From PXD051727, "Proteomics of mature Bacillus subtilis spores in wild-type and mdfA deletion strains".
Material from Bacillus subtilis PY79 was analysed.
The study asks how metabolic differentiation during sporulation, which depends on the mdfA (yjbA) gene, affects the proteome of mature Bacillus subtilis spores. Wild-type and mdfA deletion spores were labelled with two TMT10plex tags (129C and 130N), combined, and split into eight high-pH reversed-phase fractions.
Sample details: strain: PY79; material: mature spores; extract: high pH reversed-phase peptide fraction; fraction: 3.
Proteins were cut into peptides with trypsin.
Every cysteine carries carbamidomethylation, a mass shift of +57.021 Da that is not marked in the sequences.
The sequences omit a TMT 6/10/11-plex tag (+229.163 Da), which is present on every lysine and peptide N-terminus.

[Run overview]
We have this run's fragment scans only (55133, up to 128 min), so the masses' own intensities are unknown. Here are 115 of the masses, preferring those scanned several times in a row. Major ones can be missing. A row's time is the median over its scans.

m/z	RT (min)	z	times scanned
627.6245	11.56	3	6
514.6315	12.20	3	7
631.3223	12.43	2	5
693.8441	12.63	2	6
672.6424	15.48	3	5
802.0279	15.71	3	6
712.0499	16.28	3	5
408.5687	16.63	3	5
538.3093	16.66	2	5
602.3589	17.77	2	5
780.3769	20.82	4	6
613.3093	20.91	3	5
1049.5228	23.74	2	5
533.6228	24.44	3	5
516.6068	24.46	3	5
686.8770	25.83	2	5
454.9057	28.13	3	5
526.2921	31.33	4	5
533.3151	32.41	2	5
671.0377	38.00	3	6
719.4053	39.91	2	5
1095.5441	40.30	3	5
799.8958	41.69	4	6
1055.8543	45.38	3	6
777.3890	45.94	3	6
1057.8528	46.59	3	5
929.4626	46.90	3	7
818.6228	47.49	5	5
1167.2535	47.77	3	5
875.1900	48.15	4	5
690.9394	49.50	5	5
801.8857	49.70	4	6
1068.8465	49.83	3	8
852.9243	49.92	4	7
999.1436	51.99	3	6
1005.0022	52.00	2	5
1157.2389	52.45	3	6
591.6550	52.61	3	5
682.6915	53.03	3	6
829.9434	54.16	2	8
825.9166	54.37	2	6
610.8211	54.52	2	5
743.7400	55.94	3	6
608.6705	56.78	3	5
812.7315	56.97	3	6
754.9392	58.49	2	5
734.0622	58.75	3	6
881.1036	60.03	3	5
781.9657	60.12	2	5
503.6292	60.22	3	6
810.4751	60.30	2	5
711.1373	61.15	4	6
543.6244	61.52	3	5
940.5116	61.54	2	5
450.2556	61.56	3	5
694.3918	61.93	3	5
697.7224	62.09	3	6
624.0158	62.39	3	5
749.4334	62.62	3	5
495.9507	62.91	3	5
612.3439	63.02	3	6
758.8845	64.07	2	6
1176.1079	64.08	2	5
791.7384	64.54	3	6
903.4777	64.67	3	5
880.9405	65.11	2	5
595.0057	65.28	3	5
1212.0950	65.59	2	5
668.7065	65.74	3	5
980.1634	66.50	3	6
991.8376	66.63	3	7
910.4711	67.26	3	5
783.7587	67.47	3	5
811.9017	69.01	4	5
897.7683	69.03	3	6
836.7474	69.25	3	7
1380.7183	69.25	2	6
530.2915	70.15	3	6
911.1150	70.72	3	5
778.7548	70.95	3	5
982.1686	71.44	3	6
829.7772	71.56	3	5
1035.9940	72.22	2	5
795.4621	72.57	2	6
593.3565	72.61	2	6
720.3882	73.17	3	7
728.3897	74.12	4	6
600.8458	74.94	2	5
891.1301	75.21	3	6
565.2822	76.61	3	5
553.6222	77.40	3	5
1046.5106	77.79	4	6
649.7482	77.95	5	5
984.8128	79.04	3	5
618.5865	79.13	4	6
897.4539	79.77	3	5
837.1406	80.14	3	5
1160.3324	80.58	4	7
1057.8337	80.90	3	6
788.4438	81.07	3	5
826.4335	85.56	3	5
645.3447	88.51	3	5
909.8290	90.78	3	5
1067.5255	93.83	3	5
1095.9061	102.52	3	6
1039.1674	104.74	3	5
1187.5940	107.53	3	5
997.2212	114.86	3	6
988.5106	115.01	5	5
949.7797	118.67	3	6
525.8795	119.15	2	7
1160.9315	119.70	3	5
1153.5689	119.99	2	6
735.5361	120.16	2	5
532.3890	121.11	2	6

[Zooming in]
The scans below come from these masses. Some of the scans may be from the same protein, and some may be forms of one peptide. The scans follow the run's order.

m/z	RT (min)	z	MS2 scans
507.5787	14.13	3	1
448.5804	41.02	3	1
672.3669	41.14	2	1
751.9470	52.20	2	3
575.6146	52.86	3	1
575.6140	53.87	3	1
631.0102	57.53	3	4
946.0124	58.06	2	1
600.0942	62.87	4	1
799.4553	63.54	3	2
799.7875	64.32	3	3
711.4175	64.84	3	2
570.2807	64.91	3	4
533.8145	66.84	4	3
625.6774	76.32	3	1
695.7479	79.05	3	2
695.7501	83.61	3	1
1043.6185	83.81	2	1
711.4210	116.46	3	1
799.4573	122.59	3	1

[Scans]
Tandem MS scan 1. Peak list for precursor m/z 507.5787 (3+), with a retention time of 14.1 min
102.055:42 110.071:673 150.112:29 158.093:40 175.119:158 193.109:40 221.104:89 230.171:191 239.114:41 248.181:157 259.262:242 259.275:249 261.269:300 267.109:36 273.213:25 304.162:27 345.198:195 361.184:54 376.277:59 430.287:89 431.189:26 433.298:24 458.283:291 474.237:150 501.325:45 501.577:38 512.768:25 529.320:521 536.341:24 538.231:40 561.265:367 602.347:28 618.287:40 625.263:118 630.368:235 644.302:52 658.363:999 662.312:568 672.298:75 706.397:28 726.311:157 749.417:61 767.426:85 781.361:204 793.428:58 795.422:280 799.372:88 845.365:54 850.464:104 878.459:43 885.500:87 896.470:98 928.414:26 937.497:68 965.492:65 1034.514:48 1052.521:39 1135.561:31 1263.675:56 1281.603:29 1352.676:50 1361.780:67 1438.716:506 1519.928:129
Ranking:
* DIAEHTSSM[Oxidation]ER	99%
Protein: Ribonuclease R (rnr, O32231)
Explained peaks: y(1) at 175.119, y(2) at 304.162, y(4) at 538.231, y(5) at 625.263, y(6) at 726.311, b(1) at 345.198, b(2) at 458.283, b(3) at 529.320, b(4) at 658.363, b(5) at 795.422, b(6) at 896.470, y(1)-NH3 at 158.093, y(5)-CH4SO at 561.265, y(6)-CH4SO at 662.312, y(7)-CH4SO at 799.372, y(7)-H2O at 845.365, y(8)-CH4SO at 928.414, b(6)-H2O at 878.459, b(7)-H2O at 965.492, b(8)-H2O at 1052.521, a(2) at 430.287, a(3) at 501.325, a(4) at 630.368, a(5) at 767.426, prec-H2O+++ at 501.577, int. HT-H2O at 221.104, int. HT at 239.114, int. EH at 267.109, immonium E at 102.055, immonium H at 110.071, cleaved tag at 230.171

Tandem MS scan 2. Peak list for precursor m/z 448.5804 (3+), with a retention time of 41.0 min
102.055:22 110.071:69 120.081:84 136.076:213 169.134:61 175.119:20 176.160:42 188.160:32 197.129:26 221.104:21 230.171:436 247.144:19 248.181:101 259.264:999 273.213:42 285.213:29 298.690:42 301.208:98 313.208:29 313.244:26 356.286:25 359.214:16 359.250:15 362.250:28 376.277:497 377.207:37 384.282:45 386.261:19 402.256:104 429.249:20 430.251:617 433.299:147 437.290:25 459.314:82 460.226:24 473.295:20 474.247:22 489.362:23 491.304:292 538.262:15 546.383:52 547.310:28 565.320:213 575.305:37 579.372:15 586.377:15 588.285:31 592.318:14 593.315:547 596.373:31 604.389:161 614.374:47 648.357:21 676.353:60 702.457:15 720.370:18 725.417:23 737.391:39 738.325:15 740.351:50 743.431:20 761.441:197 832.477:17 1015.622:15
Ranking:
* AEYM[Oxidation]LDK	99%
Protein: Ribonuclease R (rnr, O32231)
Explained peaks: y(1) at 376.277, y(2) at 491.304, y(3) at 604.389, b(1) at 301.208, b(2) at 430.251, b(3) at 593.315, b(4) at 740.351, y(1)-NH3 at 359.250, y(2)-H2O at 473.295, y(3)-H2O at 586.377, b(3)-H2O at 575.305, b(4)-CH4SO at 676.353, a(1) at 273.213, a(2) at 402.256, a(3) at 565.320, immonium E at 102.055, immonium Y at 136.076, cleaved tag at 230.171

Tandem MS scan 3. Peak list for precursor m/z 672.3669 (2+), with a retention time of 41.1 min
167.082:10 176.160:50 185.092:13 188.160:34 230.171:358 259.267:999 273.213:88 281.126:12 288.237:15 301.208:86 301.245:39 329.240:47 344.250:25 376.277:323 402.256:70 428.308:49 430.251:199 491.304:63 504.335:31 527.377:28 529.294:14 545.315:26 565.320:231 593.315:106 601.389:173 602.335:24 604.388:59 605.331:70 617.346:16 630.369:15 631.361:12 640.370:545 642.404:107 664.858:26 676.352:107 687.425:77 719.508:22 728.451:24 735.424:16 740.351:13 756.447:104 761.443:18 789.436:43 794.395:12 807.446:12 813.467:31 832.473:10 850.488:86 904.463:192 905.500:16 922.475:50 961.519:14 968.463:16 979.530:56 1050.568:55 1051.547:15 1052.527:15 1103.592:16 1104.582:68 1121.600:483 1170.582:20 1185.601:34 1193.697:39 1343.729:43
Same neutral mass as scan 2, at another charge and at about the same time. Shared peaks include scan 2's b(1), b(2), b(3), b(4), y(1), y(2) and y(3).
Ranking:
* AEYM[Oxidation]LDK	99%
Protein: Ribonuclease R (rnr, O32231)
Explained peaks: y(1) at 376.277, y(2) at 491.304, y(3) at 604.388, b(1) at 301.208, b(2) at 430.251, b(3) at 593.315, b(4) at 740.351, b(6) at 968.463, y(4)-CH4SO at 687.425, y(5)-CH4SO at 850.488, y(6)-CH4SO at 979.530, b(4)-CH4SO at 676.352, b(5)-CH4SO at 789.436, b(6)-CH4SO at 904.463, a(1) at 273.213, a(2) at 402.256, a(3) at 565.320, prec-CH4SO++ at 640.370, prec at 1343.729, cleaved tag at 230.171

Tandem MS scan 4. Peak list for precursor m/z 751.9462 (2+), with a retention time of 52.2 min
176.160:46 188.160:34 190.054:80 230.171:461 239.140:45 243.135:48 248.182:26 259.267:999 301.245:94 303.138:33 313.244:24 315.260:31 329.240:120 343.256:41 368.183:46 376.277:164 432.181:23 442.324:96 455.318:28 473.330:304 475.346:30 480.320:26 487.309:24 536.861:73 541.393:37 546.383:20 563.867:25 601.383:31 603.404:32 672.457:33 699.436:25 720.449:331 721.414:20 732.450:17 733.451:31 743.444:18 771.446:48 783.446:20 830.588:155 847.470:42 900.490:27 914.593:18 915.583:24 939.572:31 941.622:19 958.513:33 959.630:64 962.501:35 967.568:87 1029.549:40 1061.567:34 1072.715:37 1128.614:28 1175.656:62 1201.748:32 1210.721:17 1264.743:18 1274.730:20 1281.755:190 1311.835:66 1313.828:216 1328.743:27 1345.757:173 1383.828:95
Ranking:
* VLVDDEGAVK	99%
Protein: Ribonuclease R (rnr, O32231)
Explained peaks: y(1) at 376.277, y(2) at 475.346, y(3) at 546.383, y(4) at 603.404, y(5) at 732.450, y(6) at 847.470, y(7) at 962.501, y(8) at 1061.567, b(1) at 329.240, b(2) at 442.324, b(3) at 541.393, b(5) at 771.446, b(6) at 900.490, a(1) at 301.245, cleaved tag at 230.171

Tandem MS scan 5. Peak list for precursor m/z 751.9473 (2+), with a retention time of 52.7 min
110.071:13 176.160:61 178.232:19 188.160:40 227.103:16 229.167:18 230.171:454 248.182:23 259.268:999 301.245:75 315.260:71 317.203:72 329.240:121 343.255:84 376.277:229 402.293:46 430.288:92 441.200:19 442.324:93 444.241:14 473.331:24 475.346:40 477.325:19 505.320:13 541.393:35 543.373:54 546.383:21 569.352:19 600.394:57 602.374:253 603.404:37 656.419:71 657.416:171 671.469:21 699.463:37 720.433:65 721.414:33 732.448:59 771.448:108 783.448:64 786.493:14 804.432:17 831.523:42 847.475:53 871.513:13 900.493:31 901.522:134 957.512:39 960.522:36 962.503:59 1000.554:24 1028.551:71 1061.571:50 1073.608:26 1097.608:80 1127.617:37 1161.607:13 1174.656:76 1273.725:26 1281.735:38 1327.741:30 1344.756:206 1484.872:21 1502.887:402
Same precursor as scan 4. The peaks in common include that scan's y(1), y(2), y(3), y(4), y(5), y(6), y(7) and y(8).
Ranking:
* VLVDDEGAVK	99%
Protein: Ribonuclease R (rnr, O32231)
Explained peaks: y(1) at 376.277, y(2) at 475.346, y(3) at 546.383, y(4) at 603.404, y(5) at 732.448, y(6) at 847.475, y(7) at 962.503, y(8) at 1061.571, y(9) at 1174.656, b(1) at 329.240, b(2) at 442.324, b(3) at 541.393, b(4) at 656.419, b(5) at 771.448, b(6) at 900.493, b(7) at 957.512, b(8) at 1028.551, b(9) at 1127.617, a(1) at 301.245, a(8) at 1000.554, prec at 1502.887, cleaved tag at 230.171

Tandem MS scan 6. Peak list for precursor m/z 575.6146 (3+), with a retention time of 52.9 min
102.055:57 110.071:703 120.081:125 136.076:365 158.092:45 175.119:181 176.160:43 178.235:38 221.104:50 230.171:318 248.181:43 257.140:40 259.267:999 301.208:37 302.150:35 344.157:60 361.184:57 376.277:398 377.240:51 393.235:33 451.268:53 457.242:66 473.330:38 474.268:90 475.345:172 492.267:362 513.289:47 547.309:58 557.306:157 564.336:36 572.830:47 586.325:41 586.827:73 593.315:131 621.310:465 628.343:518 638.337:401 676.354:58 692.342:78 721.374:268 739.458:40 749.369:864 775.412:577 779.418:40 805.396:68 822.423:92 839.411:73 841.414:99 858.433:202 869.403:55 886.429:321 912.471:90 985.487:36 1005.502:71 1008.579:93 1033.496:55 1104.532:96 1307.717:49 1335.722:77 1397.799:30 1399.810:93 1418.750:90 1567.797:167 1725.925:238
Ranking:
* FDEQHFAM[Oxidation]IGER	99%
Protein: Ribonuclease R (rnr, O32231)
Explained peaks: y(1) at 175.119, y(3) at 361.184, y(4) at 474.268, y(6) at 692.342, y(7) at 839.411, b(1) at 377.240, b(2) at 492.267, b(3) at 621.310, b(4) at 749.369, b(5) at 886.429, b(6) at 1033.496, b(7) at 1104.532, y(1)-NH3 at 158.092, y(3)-NH3 at 344.157, y(4)-NH3 at 457.242, y(5)-CH4SO at 557.306, y(5)-H2O++ at 302.150, y(6)-CH4SO at 628.343, y(7)-CH4SO at 775.412, y(8)-CH4SO at 912.471, b(5)-NH3 at 869.403, a(3) at 593.315, a(4) at 721.374, a(5) at 858.433, a(6) at 1005.502, immonium E at 102.055, immonium H at 110.071, immonium F at 120.081, cleaved tag at 230.171

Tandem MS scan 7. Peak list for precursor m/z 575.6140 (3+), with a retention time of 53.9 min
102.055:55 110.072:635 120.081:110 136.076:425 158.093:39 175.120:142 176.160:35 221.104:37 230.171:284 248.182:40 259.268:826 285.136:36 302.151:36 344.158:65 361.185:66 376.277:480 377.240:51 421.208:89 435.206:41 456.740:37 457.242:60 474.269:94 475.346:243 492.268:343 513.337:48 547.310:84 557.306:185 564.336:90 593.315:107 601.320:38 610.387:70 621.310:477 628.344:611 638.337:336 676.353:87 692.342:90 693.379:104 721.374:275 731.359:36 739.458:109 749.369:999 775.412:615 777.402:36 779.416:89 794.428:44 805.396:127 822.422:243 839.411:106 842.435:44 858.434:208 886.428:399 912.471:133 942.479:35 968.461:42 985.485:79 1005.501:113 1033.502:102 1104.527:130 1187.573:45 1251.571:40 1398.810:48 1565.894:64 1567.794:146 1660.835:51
Same precursor as scan 6. Shared peaks include that scan's b(5), b(6), b(7), y(1), y(3), y(4), y(6) and y(7).
Ranking:
* FDEQHFAM[Oxidation]IGER	99%
Protein: Ribonuclease R (rnr, O32231)
Explained peaks: y(1) at 175.120, y(3) at 361.185, y(4) at 474.269, y(6) at 692.342, y(7) at 839.411, b(1) at 377.240, b(2) at 492.268, b(3) at 621.310, b(4) at 749.369, b(5) at 886.428, b(6) at 1033.502, b(7) at 1104.527, b(8) at 1251.571, y(1)-NH3 at 158.093, y(3)-NH3 at 344.158, y(4)-NH3 at 457.242, y(5)-CH4SO at 557.306, y(5)-H2O++ at 302.151, y(6)-CH4SO at 628.344, y(7)-CH4SO at 775.412, y(8)-CH4SO at 912.471, b(4)-H2O at 731.359, b(5)-NH3++ at 435.206, b(8)-CH4SO at 1187.573, a(3) at 593.315, a(4) at 721.374, a(5) at 858.434, a(6) at 1005.501, immonium E at 102.055, immonium H at 110.072, immonium F at 120.081, cleaved tag at 230.171

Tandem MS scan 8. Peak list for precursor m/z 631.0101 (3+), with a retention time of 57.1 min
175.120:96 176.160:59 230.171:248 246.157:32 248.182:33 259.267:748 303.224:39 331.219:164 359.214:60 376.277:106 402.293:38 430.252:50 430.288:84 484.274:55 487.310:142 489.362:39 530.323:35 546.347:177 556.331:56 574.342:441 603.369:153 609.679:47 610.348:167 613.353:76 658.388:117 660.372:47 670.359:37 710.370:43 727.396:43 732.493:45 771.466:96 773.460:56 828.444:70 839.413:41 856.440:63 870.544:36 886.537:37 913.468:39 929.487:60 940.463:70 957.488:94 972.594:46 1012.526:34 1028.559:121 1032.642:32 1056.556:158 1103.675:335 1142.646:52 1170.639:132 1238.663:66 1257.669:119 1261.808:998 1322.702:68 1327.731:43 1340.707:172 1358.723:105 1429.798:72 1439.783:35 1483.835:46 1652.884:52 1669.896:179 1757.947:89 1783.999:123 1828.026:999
Ranking:
* DRPEETVISTVM[Oxidation]LR	90%
Protein: Ribonuclease R (rnr, O32231)
Explained peaks: y(1) at 175.120, b(4) at 727.396, b(5) at 856.440, b(6) at 957.488, b(7) at 1056.556, y(6)-CH4SO at 658.388, y(8)-CH4SO at 870.544, b(2)-NH3 at 484.274, b(4)-NH3 at 710.370, b(5)-NH3 at 839.413, b(6)-NH3 at 940.463, b(9)-H2O at 1238.663, b(10)-H2O++ at 670.359, a(5) at 828.444, a(6) at 929.487, a(7) at 1028.559, prec-CH4SO+++ at 609.679, cleaved tag at 230.171

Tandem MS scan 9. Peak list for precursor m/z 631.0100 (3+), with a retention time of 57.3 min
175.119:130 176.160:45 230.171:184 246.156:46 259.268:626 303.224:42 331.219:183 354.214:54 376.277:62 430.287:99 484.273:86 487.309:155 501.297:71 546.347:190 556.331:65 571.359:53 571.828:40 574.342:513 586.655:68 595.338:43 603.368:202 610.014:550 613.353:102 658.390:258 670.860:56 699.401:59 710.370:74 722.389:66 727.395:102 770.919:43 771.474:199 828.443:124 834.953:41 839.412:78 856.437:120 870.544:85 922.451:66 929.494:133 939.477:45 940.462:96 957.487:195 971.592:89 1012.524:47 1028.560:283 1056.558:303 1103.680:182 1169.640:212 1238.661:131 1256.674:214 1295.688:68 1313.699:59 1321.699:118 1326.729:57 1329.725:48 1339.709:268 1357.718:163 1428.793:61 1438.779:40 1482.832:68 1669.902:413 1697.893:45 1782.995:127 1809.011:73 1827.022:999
Same precursor as scan 8 and at about the same time. Recurring here: that scan's b(4), b(5), b(6), b(7) and y(1).
Ranking:
* DRPEETVISTVM[Oxidation]LR	99%
Protein: Ribonuclease R (rnr, O32231)
Explained peaks: y(1) at 175.119, y(6) at 722.389, b(2) at 501.297, b(4) at 727.395, b(5) at 856.437, b(6) at 957.487, b(7) at 1056.558, b(8) at 1169.640, b(9) at 1256.674, b(10) at 1357.718, y(5)-CH4SO at 571.359, y(6)-CH4SO at 658.390, y(7)-CH4SO at 771.474, y(8)-CH4SO at 870.544, y(9)-CH4SO at 971.592, y(12)-CH4SO at 1326.729, y(13)-CH4SO at 1482.832, b(2)-NH3 at 484.273, b(4)-NH3 at 710.370, b(5)-NH3 at 839.412, b(6)-H2O at 939.477, b(6)-NH3 at 940.462, b(9)-H2O at 1238.661, b(10)-H2O at 1339.709, b(11)-H2O at 1438.779, a(4) at 699.401, a(5) at 828.443, a(6) at 929.494, a(7) at 1028.560, a(10) at 1329.725, cleaved tag at 230.171

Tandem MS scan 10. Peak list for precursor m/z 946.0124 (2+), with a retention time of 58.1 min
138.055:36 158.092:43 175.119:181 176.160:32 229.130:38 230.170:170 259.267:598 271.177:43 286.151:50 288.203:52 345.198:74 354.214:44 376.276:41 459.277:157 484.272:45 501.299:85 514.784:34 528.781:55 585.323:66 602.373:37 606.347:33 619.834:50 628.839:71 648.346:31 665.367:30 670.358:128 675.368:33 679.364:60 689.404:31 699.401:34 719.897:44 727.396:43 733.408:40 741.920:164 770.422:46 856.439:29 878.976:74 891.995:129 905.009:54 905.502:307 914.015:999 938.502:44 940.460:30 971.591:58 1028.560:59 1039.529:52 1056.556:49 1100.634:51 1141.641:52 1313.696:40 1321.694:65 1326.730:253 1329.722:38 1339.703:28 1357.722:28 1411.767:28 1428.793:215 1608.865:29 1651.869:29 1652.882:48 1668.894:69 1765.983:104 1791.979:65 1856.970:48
Same neutral mass as scan 8, in a different charge state. The peaks in common include that scan's b(4), b(5), b(7) and y(1).
Ranking:
* DRPEETVISTVM[Oxidation]LR	99%
Protein: Ribonuclease R (rnr, O32231)
Explained peaks: y(1) at 175.119, y(2) at 288.203, b(1) at 345.198, b(2) at 501.299, b(4) at 727.396, b(5) at 856.439, b(7) at 1056.556, b(7)++ at 528.781, b(8)++ at 585.323, b(9)++ at 628.839, b(10) at 1357.722, b(10)++ at 679.364, y(1)-NH3 at 158.092, y(2)-NH3 at 271.177, y(9)-CH4SO at 971.591, y(10)-CH4SO at 1100.634, y(12)-CH4SO at 1326.730, b(2)-NH3 at 484.272, b(6)-NH3 at 940.460, b(7)-NH3 at 1039.529, b(9)-H2O++ at 619.834, b(10)-H2O at 1339.703, b(10)-H2O++ at 670.358, b(11)-H2O++ at 719.897, a(4) at 699.401, a(7) at 1028.560, a(10) at 1329.722, prec-CH4SO++ at 914.015, cleaved tag at 230.170

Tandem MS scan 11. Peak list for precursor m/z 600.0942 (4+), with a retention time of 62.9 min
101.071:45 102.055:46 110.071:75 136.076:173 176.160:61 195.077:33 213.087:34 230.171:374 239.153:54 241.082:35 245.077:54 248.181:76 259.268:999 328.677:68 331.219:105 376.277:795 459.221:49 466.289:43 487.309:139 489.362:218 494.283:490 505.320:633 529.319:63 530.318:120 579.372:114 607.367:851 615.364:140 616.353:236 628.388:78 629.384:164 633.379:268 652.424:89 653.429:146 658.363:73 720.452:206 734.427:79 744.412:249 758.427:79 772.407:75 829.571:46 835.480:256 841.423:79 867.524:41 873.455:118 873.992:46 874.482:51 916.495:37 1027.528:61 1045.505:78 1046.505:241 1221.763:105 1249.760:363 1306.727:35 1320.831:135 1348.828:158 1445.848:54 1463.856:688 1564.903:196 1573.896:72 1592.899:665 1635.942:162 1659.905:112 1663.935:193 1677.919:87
Ranking:
* TYLIN[Deamidated]GKVDEATQEK	99%
Protein: Ribonuclease R (rnr, O32231)
Explained peaks: y(1) at 376.277, y(2) at 505.320, y(3) at 633.379, y(4) at 734.427, y(11) at 1677.919, b(1) at 331.219, b(2) at 494.283, b(3) at 607.367, b(4) at 720.452, b(5) at 835.480, b(7) at 1249.760, b(8) at 1348.828, b(9) at 1463.856, b(10) at 1592.899, b(11) at 1663.935, y(2)-H2O at 487.309, y(3)-H2O at 615.364, y(3)-NH3 at 616.353, y(6)-H2O at 916.495, y(11)-H2O at 1659.905, b(6)-H2O at 874.482, b(9)-H2O at 1445.848, b(12)-H2O++ at 873.992, a(2) at 466.289, a(3) at 579.372, a(7) at 1221.763, a(8) at 1320.831, a(10) at 1564.903, a(11) at 1635.942, int. DE at 245.077, int. N[Deamidated]GK at 530.318, int. N[Deamidated]GKV at 629.384, immonium Q at 101.071, immonium E at 102.055, immonium Y at 136.076, cleaved tag at 230.171

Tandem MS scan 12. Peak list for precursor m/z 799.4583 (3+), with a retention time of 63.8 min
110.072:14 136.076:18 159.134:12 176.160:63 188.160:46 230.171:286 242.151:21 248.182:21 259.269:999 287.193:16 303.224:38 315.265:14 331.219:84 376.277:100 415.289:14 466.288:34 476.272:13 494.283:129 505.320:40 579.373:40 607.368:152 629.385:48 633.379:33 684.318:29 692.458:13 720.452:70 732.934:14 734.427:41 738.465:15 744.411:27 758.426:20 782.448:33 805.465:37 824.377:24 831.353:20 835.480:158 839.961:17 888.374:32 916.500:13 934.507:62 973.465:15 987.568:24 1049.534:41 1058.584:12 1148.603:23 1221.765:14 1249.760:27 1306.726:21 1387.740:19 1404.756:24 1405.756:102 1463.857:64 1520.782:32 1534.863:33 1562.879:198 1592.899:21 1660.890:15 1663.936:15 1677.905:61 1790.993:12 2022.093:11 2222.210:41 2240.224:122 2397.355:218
Compared with scan 11, this peptide measures about 0.99 Da lighter. Recurring here: scan 11's b(1), b(2), b(3), b(4), y(1), y(2), y(3) and y(4).
Ranking:
* TYLINGKVDEATQEK	99%
Protein: Ribonuclease R (rnr, O32231)
Explained peaks: y(1) at 376.277, y(2) at 505.320, y(3) at 633.379, y(4) at 734.427, y(5) at 805.465, y(6) at 934.507, y(7) at 1049.534, y(8) at 1148.603, y(10) at 1562.879, b(1) at 331.219, b(2) at 494.283, b(3) at 607.368, b(4) at 720.452, y(6)-H2O at 916.500, b(2)-H2O at 476.272, a(1) at 303.224, a(2) at 466.288, a(3) at 579.373, a(4) at 692.458, int. GKVD at 629.385, immonium Y at 136.076, cleaved tag at 230.171

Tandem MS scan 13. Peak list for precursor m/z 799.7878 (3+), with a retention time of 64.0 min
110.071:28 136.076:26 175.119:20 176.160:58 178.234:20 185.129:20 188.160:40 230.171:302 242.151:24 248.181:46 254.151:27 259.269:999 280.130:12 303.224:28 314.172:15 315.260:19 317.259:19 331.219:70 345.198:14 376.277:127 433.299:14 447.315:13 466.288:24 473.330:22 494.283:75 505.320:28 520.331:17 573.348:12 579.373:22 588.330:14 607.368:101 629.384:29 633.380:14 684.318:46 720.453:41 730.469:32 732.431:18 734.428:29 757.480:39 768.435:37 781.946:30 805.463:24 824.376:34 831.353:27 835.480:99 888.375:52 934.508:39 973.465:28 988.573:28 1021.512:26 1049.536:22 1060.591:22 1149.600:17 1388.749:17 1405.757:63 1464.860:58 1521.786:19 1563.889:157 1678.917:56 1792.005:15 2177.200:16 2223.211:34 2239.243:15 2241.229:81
Same neutral mass as scan 11, in a different charge state. Shared peaks include scan 11's b(2), b(3), b(4), b(5), y(1), y(2), y(3) and y(4).
Ranking:
* TYLIN[Deamidated]GKVDEATQEK	99%
Protein: Ribonuclease R (rnr, O32231)
Explained peaks: y(1) at 376.277, y(2) at 505.320, y(3) at 633.380, y(4) at 734.428, y(5) at 805.463, y(6) at 934.508, y(7) at 1049.536, y(10)++ at 781.946, b(1) at 331.219, b(2) at 494.283, b(3) at 607.368, b(4) at 720.453, b(5) at 835.480, b(9)++ at 732.431, a(1) at 303.224, a(2) at 466.288, a(3) at 579.373, int. N[Deamidated]GKV at 629.384, immonium Y at 136.076, cleaved tag at 230.171

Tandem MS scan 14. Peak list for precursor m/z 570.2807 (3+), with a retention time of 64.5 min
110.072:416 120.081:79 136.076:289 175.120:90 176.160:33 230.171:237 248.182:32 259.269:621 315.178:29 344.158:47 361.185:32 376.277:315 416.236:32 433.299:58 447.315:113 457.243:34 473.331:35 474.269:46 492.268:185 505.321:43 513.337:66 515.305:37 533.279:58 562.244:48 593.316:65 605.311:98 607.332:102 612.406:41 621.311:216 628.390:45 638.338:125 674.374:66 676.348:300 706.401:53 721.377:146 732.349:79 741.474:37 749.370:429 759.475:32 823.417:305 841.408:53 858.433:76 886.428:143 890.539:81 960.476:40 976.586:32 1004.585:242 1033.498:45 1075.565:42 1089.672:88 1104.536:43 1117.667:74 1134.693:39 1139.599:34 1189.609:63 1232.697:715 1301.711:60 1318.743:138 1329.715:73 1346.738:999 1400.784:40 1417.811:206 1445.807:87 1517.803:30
Against scan 7, this peptide measures about 16.00 Da lighter. The peaks in common include that scan's b(3), b(4), b(5), b(6), b(7), y(1), y(3) and y(4). Shifted by that mass: that scan's y(6) to 676.348, y(7) to 823.417.
Ranking:
* FDEQHFAMIGER	99%
Protein: Ribonuclease R (rnr, O32231)
Explained peaks: y(1) at 175.120, y(3) at 361.185, y(4) at 474.269, y(5) at 605.311, y(6) at 676.348, y(7) at 823.417, y(8) at 960.476, b(2) at 492.268, b(3) at 621.311, b(4) at 749.370, b(5) at 886.428, b(6) at 1033.498, b(7) at 1104.536, y(3)-NH3 at 344.158, y(4)-NH3 at 457.243, b(4)-NH3 at 732.349, a(3) at 593.316, a(4) at 721.377, a(5) at 858.433, immonium H at 110.072, immonium F at 120.081, cleaved tag at 230.171

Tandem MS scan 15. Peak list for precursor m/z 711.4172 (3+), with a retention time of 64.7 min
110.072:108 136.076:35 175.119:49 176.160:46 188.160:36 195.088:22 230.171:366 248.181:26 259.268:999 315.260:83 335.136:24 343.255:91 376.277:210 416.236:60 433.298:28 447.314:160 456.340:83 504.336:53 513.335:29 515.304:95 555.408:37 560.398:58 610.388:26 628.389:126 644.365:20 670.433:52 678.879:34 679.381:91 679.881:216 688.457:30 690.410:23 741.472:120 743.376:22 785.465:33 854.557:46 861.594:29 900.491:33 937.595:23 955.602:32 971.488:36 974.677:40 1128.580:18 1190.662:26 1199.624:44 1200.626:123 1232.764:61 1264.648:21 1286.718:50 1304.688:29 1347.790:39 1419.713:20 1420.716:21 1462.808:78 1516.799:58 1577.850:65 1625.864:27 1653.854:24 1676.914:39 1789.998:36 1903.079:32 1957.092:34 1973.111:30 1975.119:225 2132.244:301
Ranking:
* ILVDDDEELKQK	99%
Protein: Ribonuclease R (rnr, O32231)
Explained peaks: y(1) at 376.277, y(2) at 504.336, y(3) at 861.594, y(4) at 974.677, y(6) at 1232.764, y(7) at 1347.790, y(8) at 1462.808, y(9) at 1577.850, y(10) at 1676.914, y(11) at 1789.998, b(1) at 343.255, b(2) at 456.340, b(3) at 555.408, b(4) at 670.433, b(5) at 785.465, b(6) at 900.491, a(1) at 315.260, prec at 2132.244, cleaved tag at 230.171

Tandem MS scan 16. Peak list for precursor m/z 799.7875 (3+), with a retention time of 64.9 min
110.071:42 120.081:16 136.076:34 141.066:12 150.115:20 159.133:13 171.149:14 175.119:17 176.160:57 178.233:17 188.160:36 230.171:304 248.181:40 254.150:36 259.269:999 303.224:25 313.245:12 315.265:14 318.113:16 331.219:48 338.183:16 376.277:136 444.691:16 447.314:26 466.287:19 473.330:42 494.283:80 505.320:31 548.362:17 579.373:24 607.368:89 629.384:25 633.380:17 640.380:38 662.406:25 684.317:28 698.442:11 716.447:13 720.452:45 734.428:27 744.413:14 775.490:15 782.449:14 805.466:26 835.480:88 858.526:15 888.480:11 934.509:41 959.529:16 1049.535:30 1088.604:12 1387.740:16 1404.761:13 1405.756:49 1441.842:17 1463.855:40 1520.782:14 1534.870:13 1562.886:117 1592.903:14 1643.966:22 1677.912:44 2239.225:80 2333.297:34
Same precursor as scan 13. The peaks in common include scan 13's b(5), y(1), y(2), y(3), y(4), y(5), y(6) and y(7).
Ranking:
* TYLIN[Deamidated]GKVDEATQEK	99%
Protein: Ribonuclease R (rnr, O32231)
Explained peaks: y(1) at 376.277, y(2) at 505.320, y(3) at 633.380, y(4) at 734.428, y(5) at 805.466, y(6) at 934.509, y(7) at 1049.535, y(10) at 1562.886, y(11) at 1677.912, b(1) at 331.219, b(2) at 494.283, b(3) at 607.368, b(4) at 720.452, b(5) at 835.480, b(9) at 1463.855, b(10) at 1592.903, a(1) at 303.224, a(2) at 466.287, a(3) at 579.373, int. N[Deamidated]GKV at 629.384, immonium Y at 136.076, cleaved tag at 230.171

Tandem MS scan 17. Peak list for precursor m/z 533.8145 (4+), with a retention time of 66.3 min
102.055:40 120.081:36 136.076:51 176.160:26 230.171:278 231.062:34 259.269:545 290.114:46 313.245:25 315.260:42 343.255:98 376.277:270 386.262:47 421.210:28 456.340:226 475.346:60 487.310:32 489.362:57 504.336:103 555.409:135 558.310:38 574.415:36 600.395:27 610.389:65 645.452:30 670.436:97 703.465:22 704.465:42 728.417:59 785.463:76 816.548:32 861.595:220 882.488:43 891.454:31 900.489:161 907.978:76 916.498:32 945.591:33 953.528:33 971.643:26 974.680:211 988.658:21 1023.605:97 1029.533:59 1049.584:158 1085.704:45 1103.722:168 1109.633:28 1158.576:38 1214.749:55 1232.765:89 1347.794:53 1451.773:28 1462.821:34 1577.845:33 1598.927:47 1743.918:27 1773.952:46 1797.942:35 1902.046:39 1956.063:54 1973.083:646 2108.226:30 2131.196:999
Same neutral mass as scan 15, at another charge, but 2 min later. Shared peaks include scan 15's y(1), y(2), y(3), y(4), y(6), y(7), y(8) and y(9).
Ranking:
* ILVDDDEELKQK	99%
Protein: Ribonuclease R (rnr, O32231)
Explained peaks: y(1) at 376.277, y(2) at 504.336, y(3) at 861.595, y(4) at 974.680, y(5) at 1103.722, y(6) at 1232.765, y(7) at 1347.794, y(8) at 1462.821, y(9) at 1577.845, b(1) at 343.255, b(2) at 456.340, b(3) at 555.409, b(4) at 670.436, b(5) at 785.463, b(6) at 900.489, b(7) at 1029.533, b(8) at 1158.576, y(2)-NH3 at 487.310, y(5)-H2O at 1085.704, y(6)-H2O at 1214.749, b(6)-H2O at 882.488, a(1) at 315.260, int. ELK at 600.395, immonium E at 102.055, cleaved tag at 230.171

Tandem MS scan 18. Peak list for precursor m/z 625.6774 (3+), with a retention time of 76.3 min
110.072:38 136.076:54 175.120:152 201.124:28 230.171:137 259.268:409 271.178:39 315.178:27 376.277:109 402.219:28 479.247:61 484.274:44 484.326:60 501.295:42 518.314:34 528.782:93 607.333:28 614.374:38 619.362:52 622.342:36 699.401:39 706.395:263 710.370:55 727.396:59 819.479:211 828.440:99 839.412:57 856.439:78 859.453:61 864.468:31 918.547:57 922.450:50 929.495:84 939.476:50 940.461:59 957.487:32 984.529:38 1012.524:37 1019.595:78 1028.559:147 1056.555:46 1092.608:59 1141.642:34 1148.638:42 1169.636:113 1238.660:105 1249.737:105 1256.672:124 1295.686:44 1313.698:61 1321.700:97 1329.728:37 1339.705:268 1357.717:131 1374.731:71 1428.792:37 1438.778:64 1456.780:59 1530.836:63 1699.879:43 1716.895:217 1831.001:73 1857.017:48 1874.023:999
Relative to scan 9, this peptide measures about 16.00 Da lighter. The peaks in common include that scan's b(4), b(5), b(6), b(7), b(8), b(9), b(10) and y(1). Shifted by that mass: scan 9's y(6) to 706.395.
Ranking:
* DRPEETVISTVMLR	99%
Protein: Ribonuclease R (rnr, O32231)
Explained peaks: y(1) at 175.120, y(4) at 518.314, y(5) at 619.362, y(6) at 706.395, y(7) at 819.479, y(8) at 918.547, y(9) at 1019.595, y(10) at 1148.638, y(12) at 1374.731, y(13) at 1530.836, b(2) at 501.295, b(4) at 727.396, b(5) at 856.439, b(6) at 957.487, b(6)++ at 479.247, b(7) at 1056.555, b(7)++ at 528.782, b(8) at 1169.636, b(9) at 1256.672, b(10) at 1357.717, b(11) at 1456.780, y(2)-NH3 at 271.178, y(3)-NH3 at 402.219, b(2)-NH3 at 484.274, b(4)-NH3 at 710.370, b(5)-NH3 at 839.412, b(6)-H2O at 939.476, b(6)-NH3 at 940.461, b(9)-H2O at 1238.660, b(10)-H2O at 1339.705, b(11)-H2O at 1438.778, a(4) at 699.401, a(5) at 828.440, a(6) at 929.495, a(7) at 1028.559, a(8) at 1141.642, a(10) at 1329.728, a(11) at 1428.792, int. TV at 201.124, cleaved tag at 230.171

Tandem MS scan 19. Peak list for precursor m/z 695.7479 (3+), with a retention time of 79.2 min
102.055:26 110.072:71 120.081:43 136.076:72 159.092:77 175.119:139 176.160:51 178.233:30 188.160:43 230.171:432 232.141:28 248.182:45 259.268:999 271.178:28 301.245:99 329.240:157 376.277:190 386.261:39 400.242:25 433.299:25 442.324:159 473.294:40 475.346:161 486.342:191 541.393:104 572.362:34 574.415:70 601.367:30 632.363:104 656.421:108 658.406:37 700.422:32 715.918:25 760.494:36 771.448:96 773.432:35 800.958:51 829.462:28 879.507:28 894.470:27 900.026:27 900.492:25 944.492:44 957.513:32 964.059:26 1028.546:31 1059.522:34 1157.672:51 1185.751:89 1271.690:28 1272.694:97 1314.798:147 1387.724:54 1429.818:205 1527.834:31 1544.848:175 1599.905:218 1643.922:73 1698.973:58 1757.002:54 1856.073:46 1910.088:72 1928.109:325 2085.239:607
Relative to scan 5, the neutral mass is about 582.34 Da heavier. Shared peaks include that scan's b(1), b(2), b(3), b(4), b(5), b(6), b(7) and b(8). Shifted by that mass: that scan's y(4) to 1185.751 (y(9) here), y(5) to 1314.798 (y(10) here), y(6) to 1429.818 (y(11) here), y(7) to 1544.848 (y(12) here), y(8) to 1643.922 (y(13) here).
Ranking:
* VLVDDEGAVKDVVIR	99%
Protein: Ribonuclease R (rnr, O32231)
Explained peaks: y(1) at 175.119, y(4) at 486.342, y(5) at 601.367, y(9) at 1185.751, y(10) at 1314.798, y(11) at 1429.818, y(12) at 1544.848, y(13) at 1643.922, y(14) at 1757.002, b(1) at 329.240, b(2) at 442.324, b(3) at 541.393, b(4) at 656.421, b(5) at 771.448, b(6) at 900.492, b(7) at 957.513, b(8) at 1028.546, b(11) at 1599.905, b(12) at 1698.973, y(2)-NH3 at 271.178, y(12)-NH3 at 1527.834, a(1) at 301.245, prec at 2085.239, int. VKD at 572.362, immonium E at 102.055, cleaved tag at 230.171

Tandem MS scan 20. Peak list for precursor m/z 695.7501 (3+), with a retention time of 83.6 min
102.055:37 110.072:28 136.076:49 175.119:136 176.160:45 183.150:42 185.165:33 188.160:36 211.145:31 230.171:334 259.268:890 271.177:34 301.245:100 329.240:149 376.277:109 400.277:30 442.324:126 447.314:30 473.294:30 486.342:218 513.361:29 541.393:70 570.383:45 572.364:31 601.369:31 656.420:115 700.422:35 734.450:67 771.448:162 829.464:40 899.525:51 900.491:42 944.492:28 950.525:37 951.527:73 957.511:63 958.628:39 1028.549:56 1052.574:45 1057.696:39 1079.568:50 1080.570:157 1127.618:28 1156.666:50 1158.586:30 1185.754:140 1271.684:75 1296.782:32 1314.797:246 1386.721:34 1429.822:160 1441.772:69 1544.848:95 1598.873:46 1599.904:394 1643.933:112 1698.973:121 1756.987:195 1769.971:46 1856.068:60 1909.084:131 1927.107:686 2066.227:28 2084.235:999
The same precursor as scan 19, but 4 min later. Recurring here: scan 19's y(1), y(4), y(5), y(9), y(10), y(11), y(12) and y(13).
Ranking:
* VLVDDEGAVKDVVIR	99%
Protein: Ribonuclease R (rnr, O32231)
Explained peaks: y(1) at 175.119, y(4) at 486.342, y(5) at 601.369, y(6) at 958.628, y(7) at 1057.696, y(9) at 1185.754, y(10) at 1314.797, y(11) at 1429.822, y(12) at 1544.848, y(13) at 1643.933, b(1) at 329.240, b(2) at 442.324, b(3) at 541.393, b(4) at 656.420, b(5) at 771.448, b(6) at 900.491, b(7) at 957.511, b(8) at 1028.549, b(9) at 1127.618, b(11) at 1599.904, b(12) at 1698.973, b(13)++ at 899.525, y(2)-NH3 at 271.177, y(10)-H2O at 1296.782, a(1) at 301.245, int. VKD at 572.364, immonium E at 102.055, cleaved tag at 230.171

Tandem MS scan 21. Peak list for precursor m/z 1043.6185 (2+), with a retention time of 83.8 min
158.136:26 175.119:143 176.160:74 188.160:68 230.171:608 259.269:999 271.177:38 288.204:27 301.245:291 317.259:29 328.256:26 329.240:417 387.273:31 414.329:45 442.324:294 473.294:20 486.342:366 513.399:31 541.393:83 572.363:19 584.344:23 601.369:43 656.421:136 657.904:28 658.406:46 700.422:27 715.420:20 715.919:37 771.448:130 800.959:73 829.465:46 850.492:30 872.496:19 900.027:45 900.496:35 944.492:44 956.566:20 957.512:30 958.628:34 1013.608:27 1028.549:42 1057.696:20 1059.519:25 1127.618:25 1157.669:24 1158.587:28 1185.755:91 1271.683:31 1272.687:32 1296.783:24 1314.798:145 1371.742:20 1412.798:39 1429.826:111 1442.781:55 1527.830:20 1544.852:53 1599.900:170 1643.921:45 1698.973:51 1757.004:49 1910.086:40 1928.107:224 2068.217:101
Ranking:
* VLVDDEGAVKDVVIR as its M+1 isotope	99%
Protein: Ribonuclease R (rnr, O32231)
Explained peaks: y(1) at 175.119, y(2) at 288.204, y(3) at 387.273, y(4) at 486.342, y(5) at 601.369, y(6) at 958.628, y(7) at 1057.696, y(9) at 1185.755, y(10) at 1314.798, y(10)++ at 657.904, y(11) at 1429.826, y(11)++ at 715.420, y(12) at 1544.852, y(13) at 1643.921, y(14) at 1757.004, b(1) at 329.240, b(2) at 442.324, b(3) at 541.393, b(4) at 656.421, b(5) at 771.448, b(6) at 900.496, b(7) at 957.512, b(8) at 1028.549, b(9) at 1127.618, b(11) at 1599.900, b(12) at 1698.973, y(2)-NH3 at 271.177, y(5)-NH3 at 584.344, y(10)-H2O at 1296.783, y(11)-NH3 at 1412.798, y(12)-NH3 at 1527.830, a(1) at 301.245, a(2) at 414.329, a(3) at 513.399, a(6) at 872.496, int. KD at 473.294, int. VKD at 572.363, cleaved tag at 230.171, y(10)++ isotope at 658.406, y(11)++ isotope at 715.919

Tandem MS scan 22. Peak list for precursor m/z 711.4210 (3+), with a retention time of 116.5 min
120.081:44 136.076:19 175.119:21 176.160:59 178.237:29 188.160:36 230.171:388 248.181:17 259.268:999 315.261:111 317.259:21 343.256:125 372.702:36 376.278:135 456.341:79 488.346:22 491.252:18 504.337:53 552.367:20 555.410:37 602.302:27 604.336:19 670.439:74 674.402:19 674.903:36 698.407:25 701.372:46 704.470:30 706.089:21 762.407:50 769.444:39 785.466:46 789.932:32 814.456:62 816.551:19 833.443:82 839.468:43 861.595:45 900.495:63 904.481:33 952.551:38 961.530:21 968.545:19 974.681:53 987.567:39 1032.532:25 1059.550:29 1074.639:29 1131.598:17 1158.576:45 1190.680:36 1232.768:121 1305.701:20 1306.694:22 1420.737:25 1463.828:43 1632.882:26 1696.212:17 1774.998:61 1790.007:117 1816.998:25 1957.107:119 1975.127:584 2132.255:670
Same precursor as scan 15, but 52 min later. The peaks in common include scan 15's b(5), b(6), y(1), y(2), y(3), y(4), y(6) and y(11).
Ranking:
* ILVDDDEELKQK	99%
Protein: Ribonuclease R (rnr, O32231)
Explained peaks: y(1) at 376.278, y(2) at 504.337, y(3) at 861.595, y(4) at 974.681, y(5)++ at 552.367, y(6) at 1232.768, y(7)++ at 674.402, y(11) at 1790.007, b(1) at 343.256, b(2) at 456.341, b(3) at 555.410, b(4) at 670.439, b(5) at 785.466, b(6) at 900.495, b(8) at 1158.576, a(1) at 315.261, prec at 2132.255, cleaved tag at 230.171

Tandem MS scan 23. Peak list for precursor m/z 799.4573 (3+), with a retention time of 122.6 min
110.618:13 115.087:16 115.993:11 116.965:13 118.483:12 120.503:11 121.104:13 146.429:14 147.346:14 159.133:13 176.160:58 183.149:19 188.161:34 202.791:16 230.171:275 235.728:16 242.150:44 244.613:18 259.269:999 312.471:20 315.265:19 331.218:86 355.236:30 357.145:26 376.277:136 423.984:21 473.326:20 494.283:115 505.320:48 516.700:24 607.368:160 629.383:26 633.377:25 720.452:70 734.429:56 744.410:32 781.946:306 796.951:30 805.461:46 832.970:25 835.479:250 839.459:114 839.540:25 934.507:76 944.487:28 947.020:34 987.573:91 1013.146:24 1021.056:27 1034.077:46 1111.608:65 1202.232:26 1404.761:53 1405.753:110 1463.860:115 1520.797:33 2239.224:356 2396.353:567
The same precursor as scan 12, but 59 min later. Shared peaks include scan 12's b(3), b(4), y(1), y(2), y(3), y(4), y(5) and y(6).
Ranking:
* TYLINGKVDEATQEK	99%
Protein: Ribonuclease R (rnr, O32231)
Explained peaks: y(1) at 376.277, y(2) at 505.320, y(3) at 633.377, y(4) at 734.429, y(5) at 805.461, y(6) at 934.507, y(10)++ at 781.946, b(1) at 331.218, b(2) at 494.283, b(3) at 607.368, b(4) at 720.452, int. GKVD at 629.383, cleaved tag at 230.171

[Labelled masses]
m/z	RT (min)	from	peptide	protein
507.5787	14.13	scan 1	DIAEHTSSM[Oxidation]ER	rnr
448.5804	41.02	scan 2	AEYM[Oxidation]LDK	rnr
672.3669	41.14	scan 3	AEYM[Oxidation]LDK	rnr
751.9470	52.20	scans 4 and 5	VLVDDEGAVK	rnr
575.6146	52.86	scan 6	FDEQHFAM[Oxidation]IGER	rnr
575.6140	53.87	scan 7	FDEQHFAM[Oxidation]IGER	rnr
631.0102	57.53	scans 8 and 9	DRPEETVISTVM[Oxidation]LR	rnr
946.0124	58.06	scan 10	DRPEETVISTVM[Oxidation]LR	rnr
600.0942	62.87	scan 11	TYLIN[Deamidated]GKVDEATQEK	rnr
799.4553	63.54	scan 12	TYLINGKVDEATQEK	rnr
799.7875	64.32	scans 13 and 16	TYLIN[Deamidated]GKVDEATQEK	rnr
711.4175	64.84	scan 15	ILVDDDEELKQK	rnr
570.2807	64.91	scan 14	FDEQHFAMIGER	rnr
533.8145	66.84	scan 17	ILVDDDEELKQK	rnr
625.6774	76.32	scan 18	DRPEETVISTVMLR	rnr
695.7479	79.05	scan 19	VLVDDEGAVKDVVIR	rnr
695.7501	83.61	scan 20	VLVDDEGAVKDVVIR	rnr
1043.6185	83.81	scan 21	VLVDDEGAVKDVVIR as its M+1 isotope	rnr
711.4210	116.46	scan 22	ILVDDDEELKQK	rnr
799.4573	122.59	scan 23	TYLINGKVDEATQEK	rnr

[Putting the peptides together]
- Scans 1, 2, 3, 4, 5, 6, 7, 8, 9, 10, 11, 12, 13, 14, 15, 16, 17, 18, 19, 20, 21, 22 and 23: 8 peptides of Ribonuclease R (rnr, O32231). These scans cover residues 377-388, 425-439, 518-531, 574-588, 595-605, 620-626 and 667-678 of its 779 residues.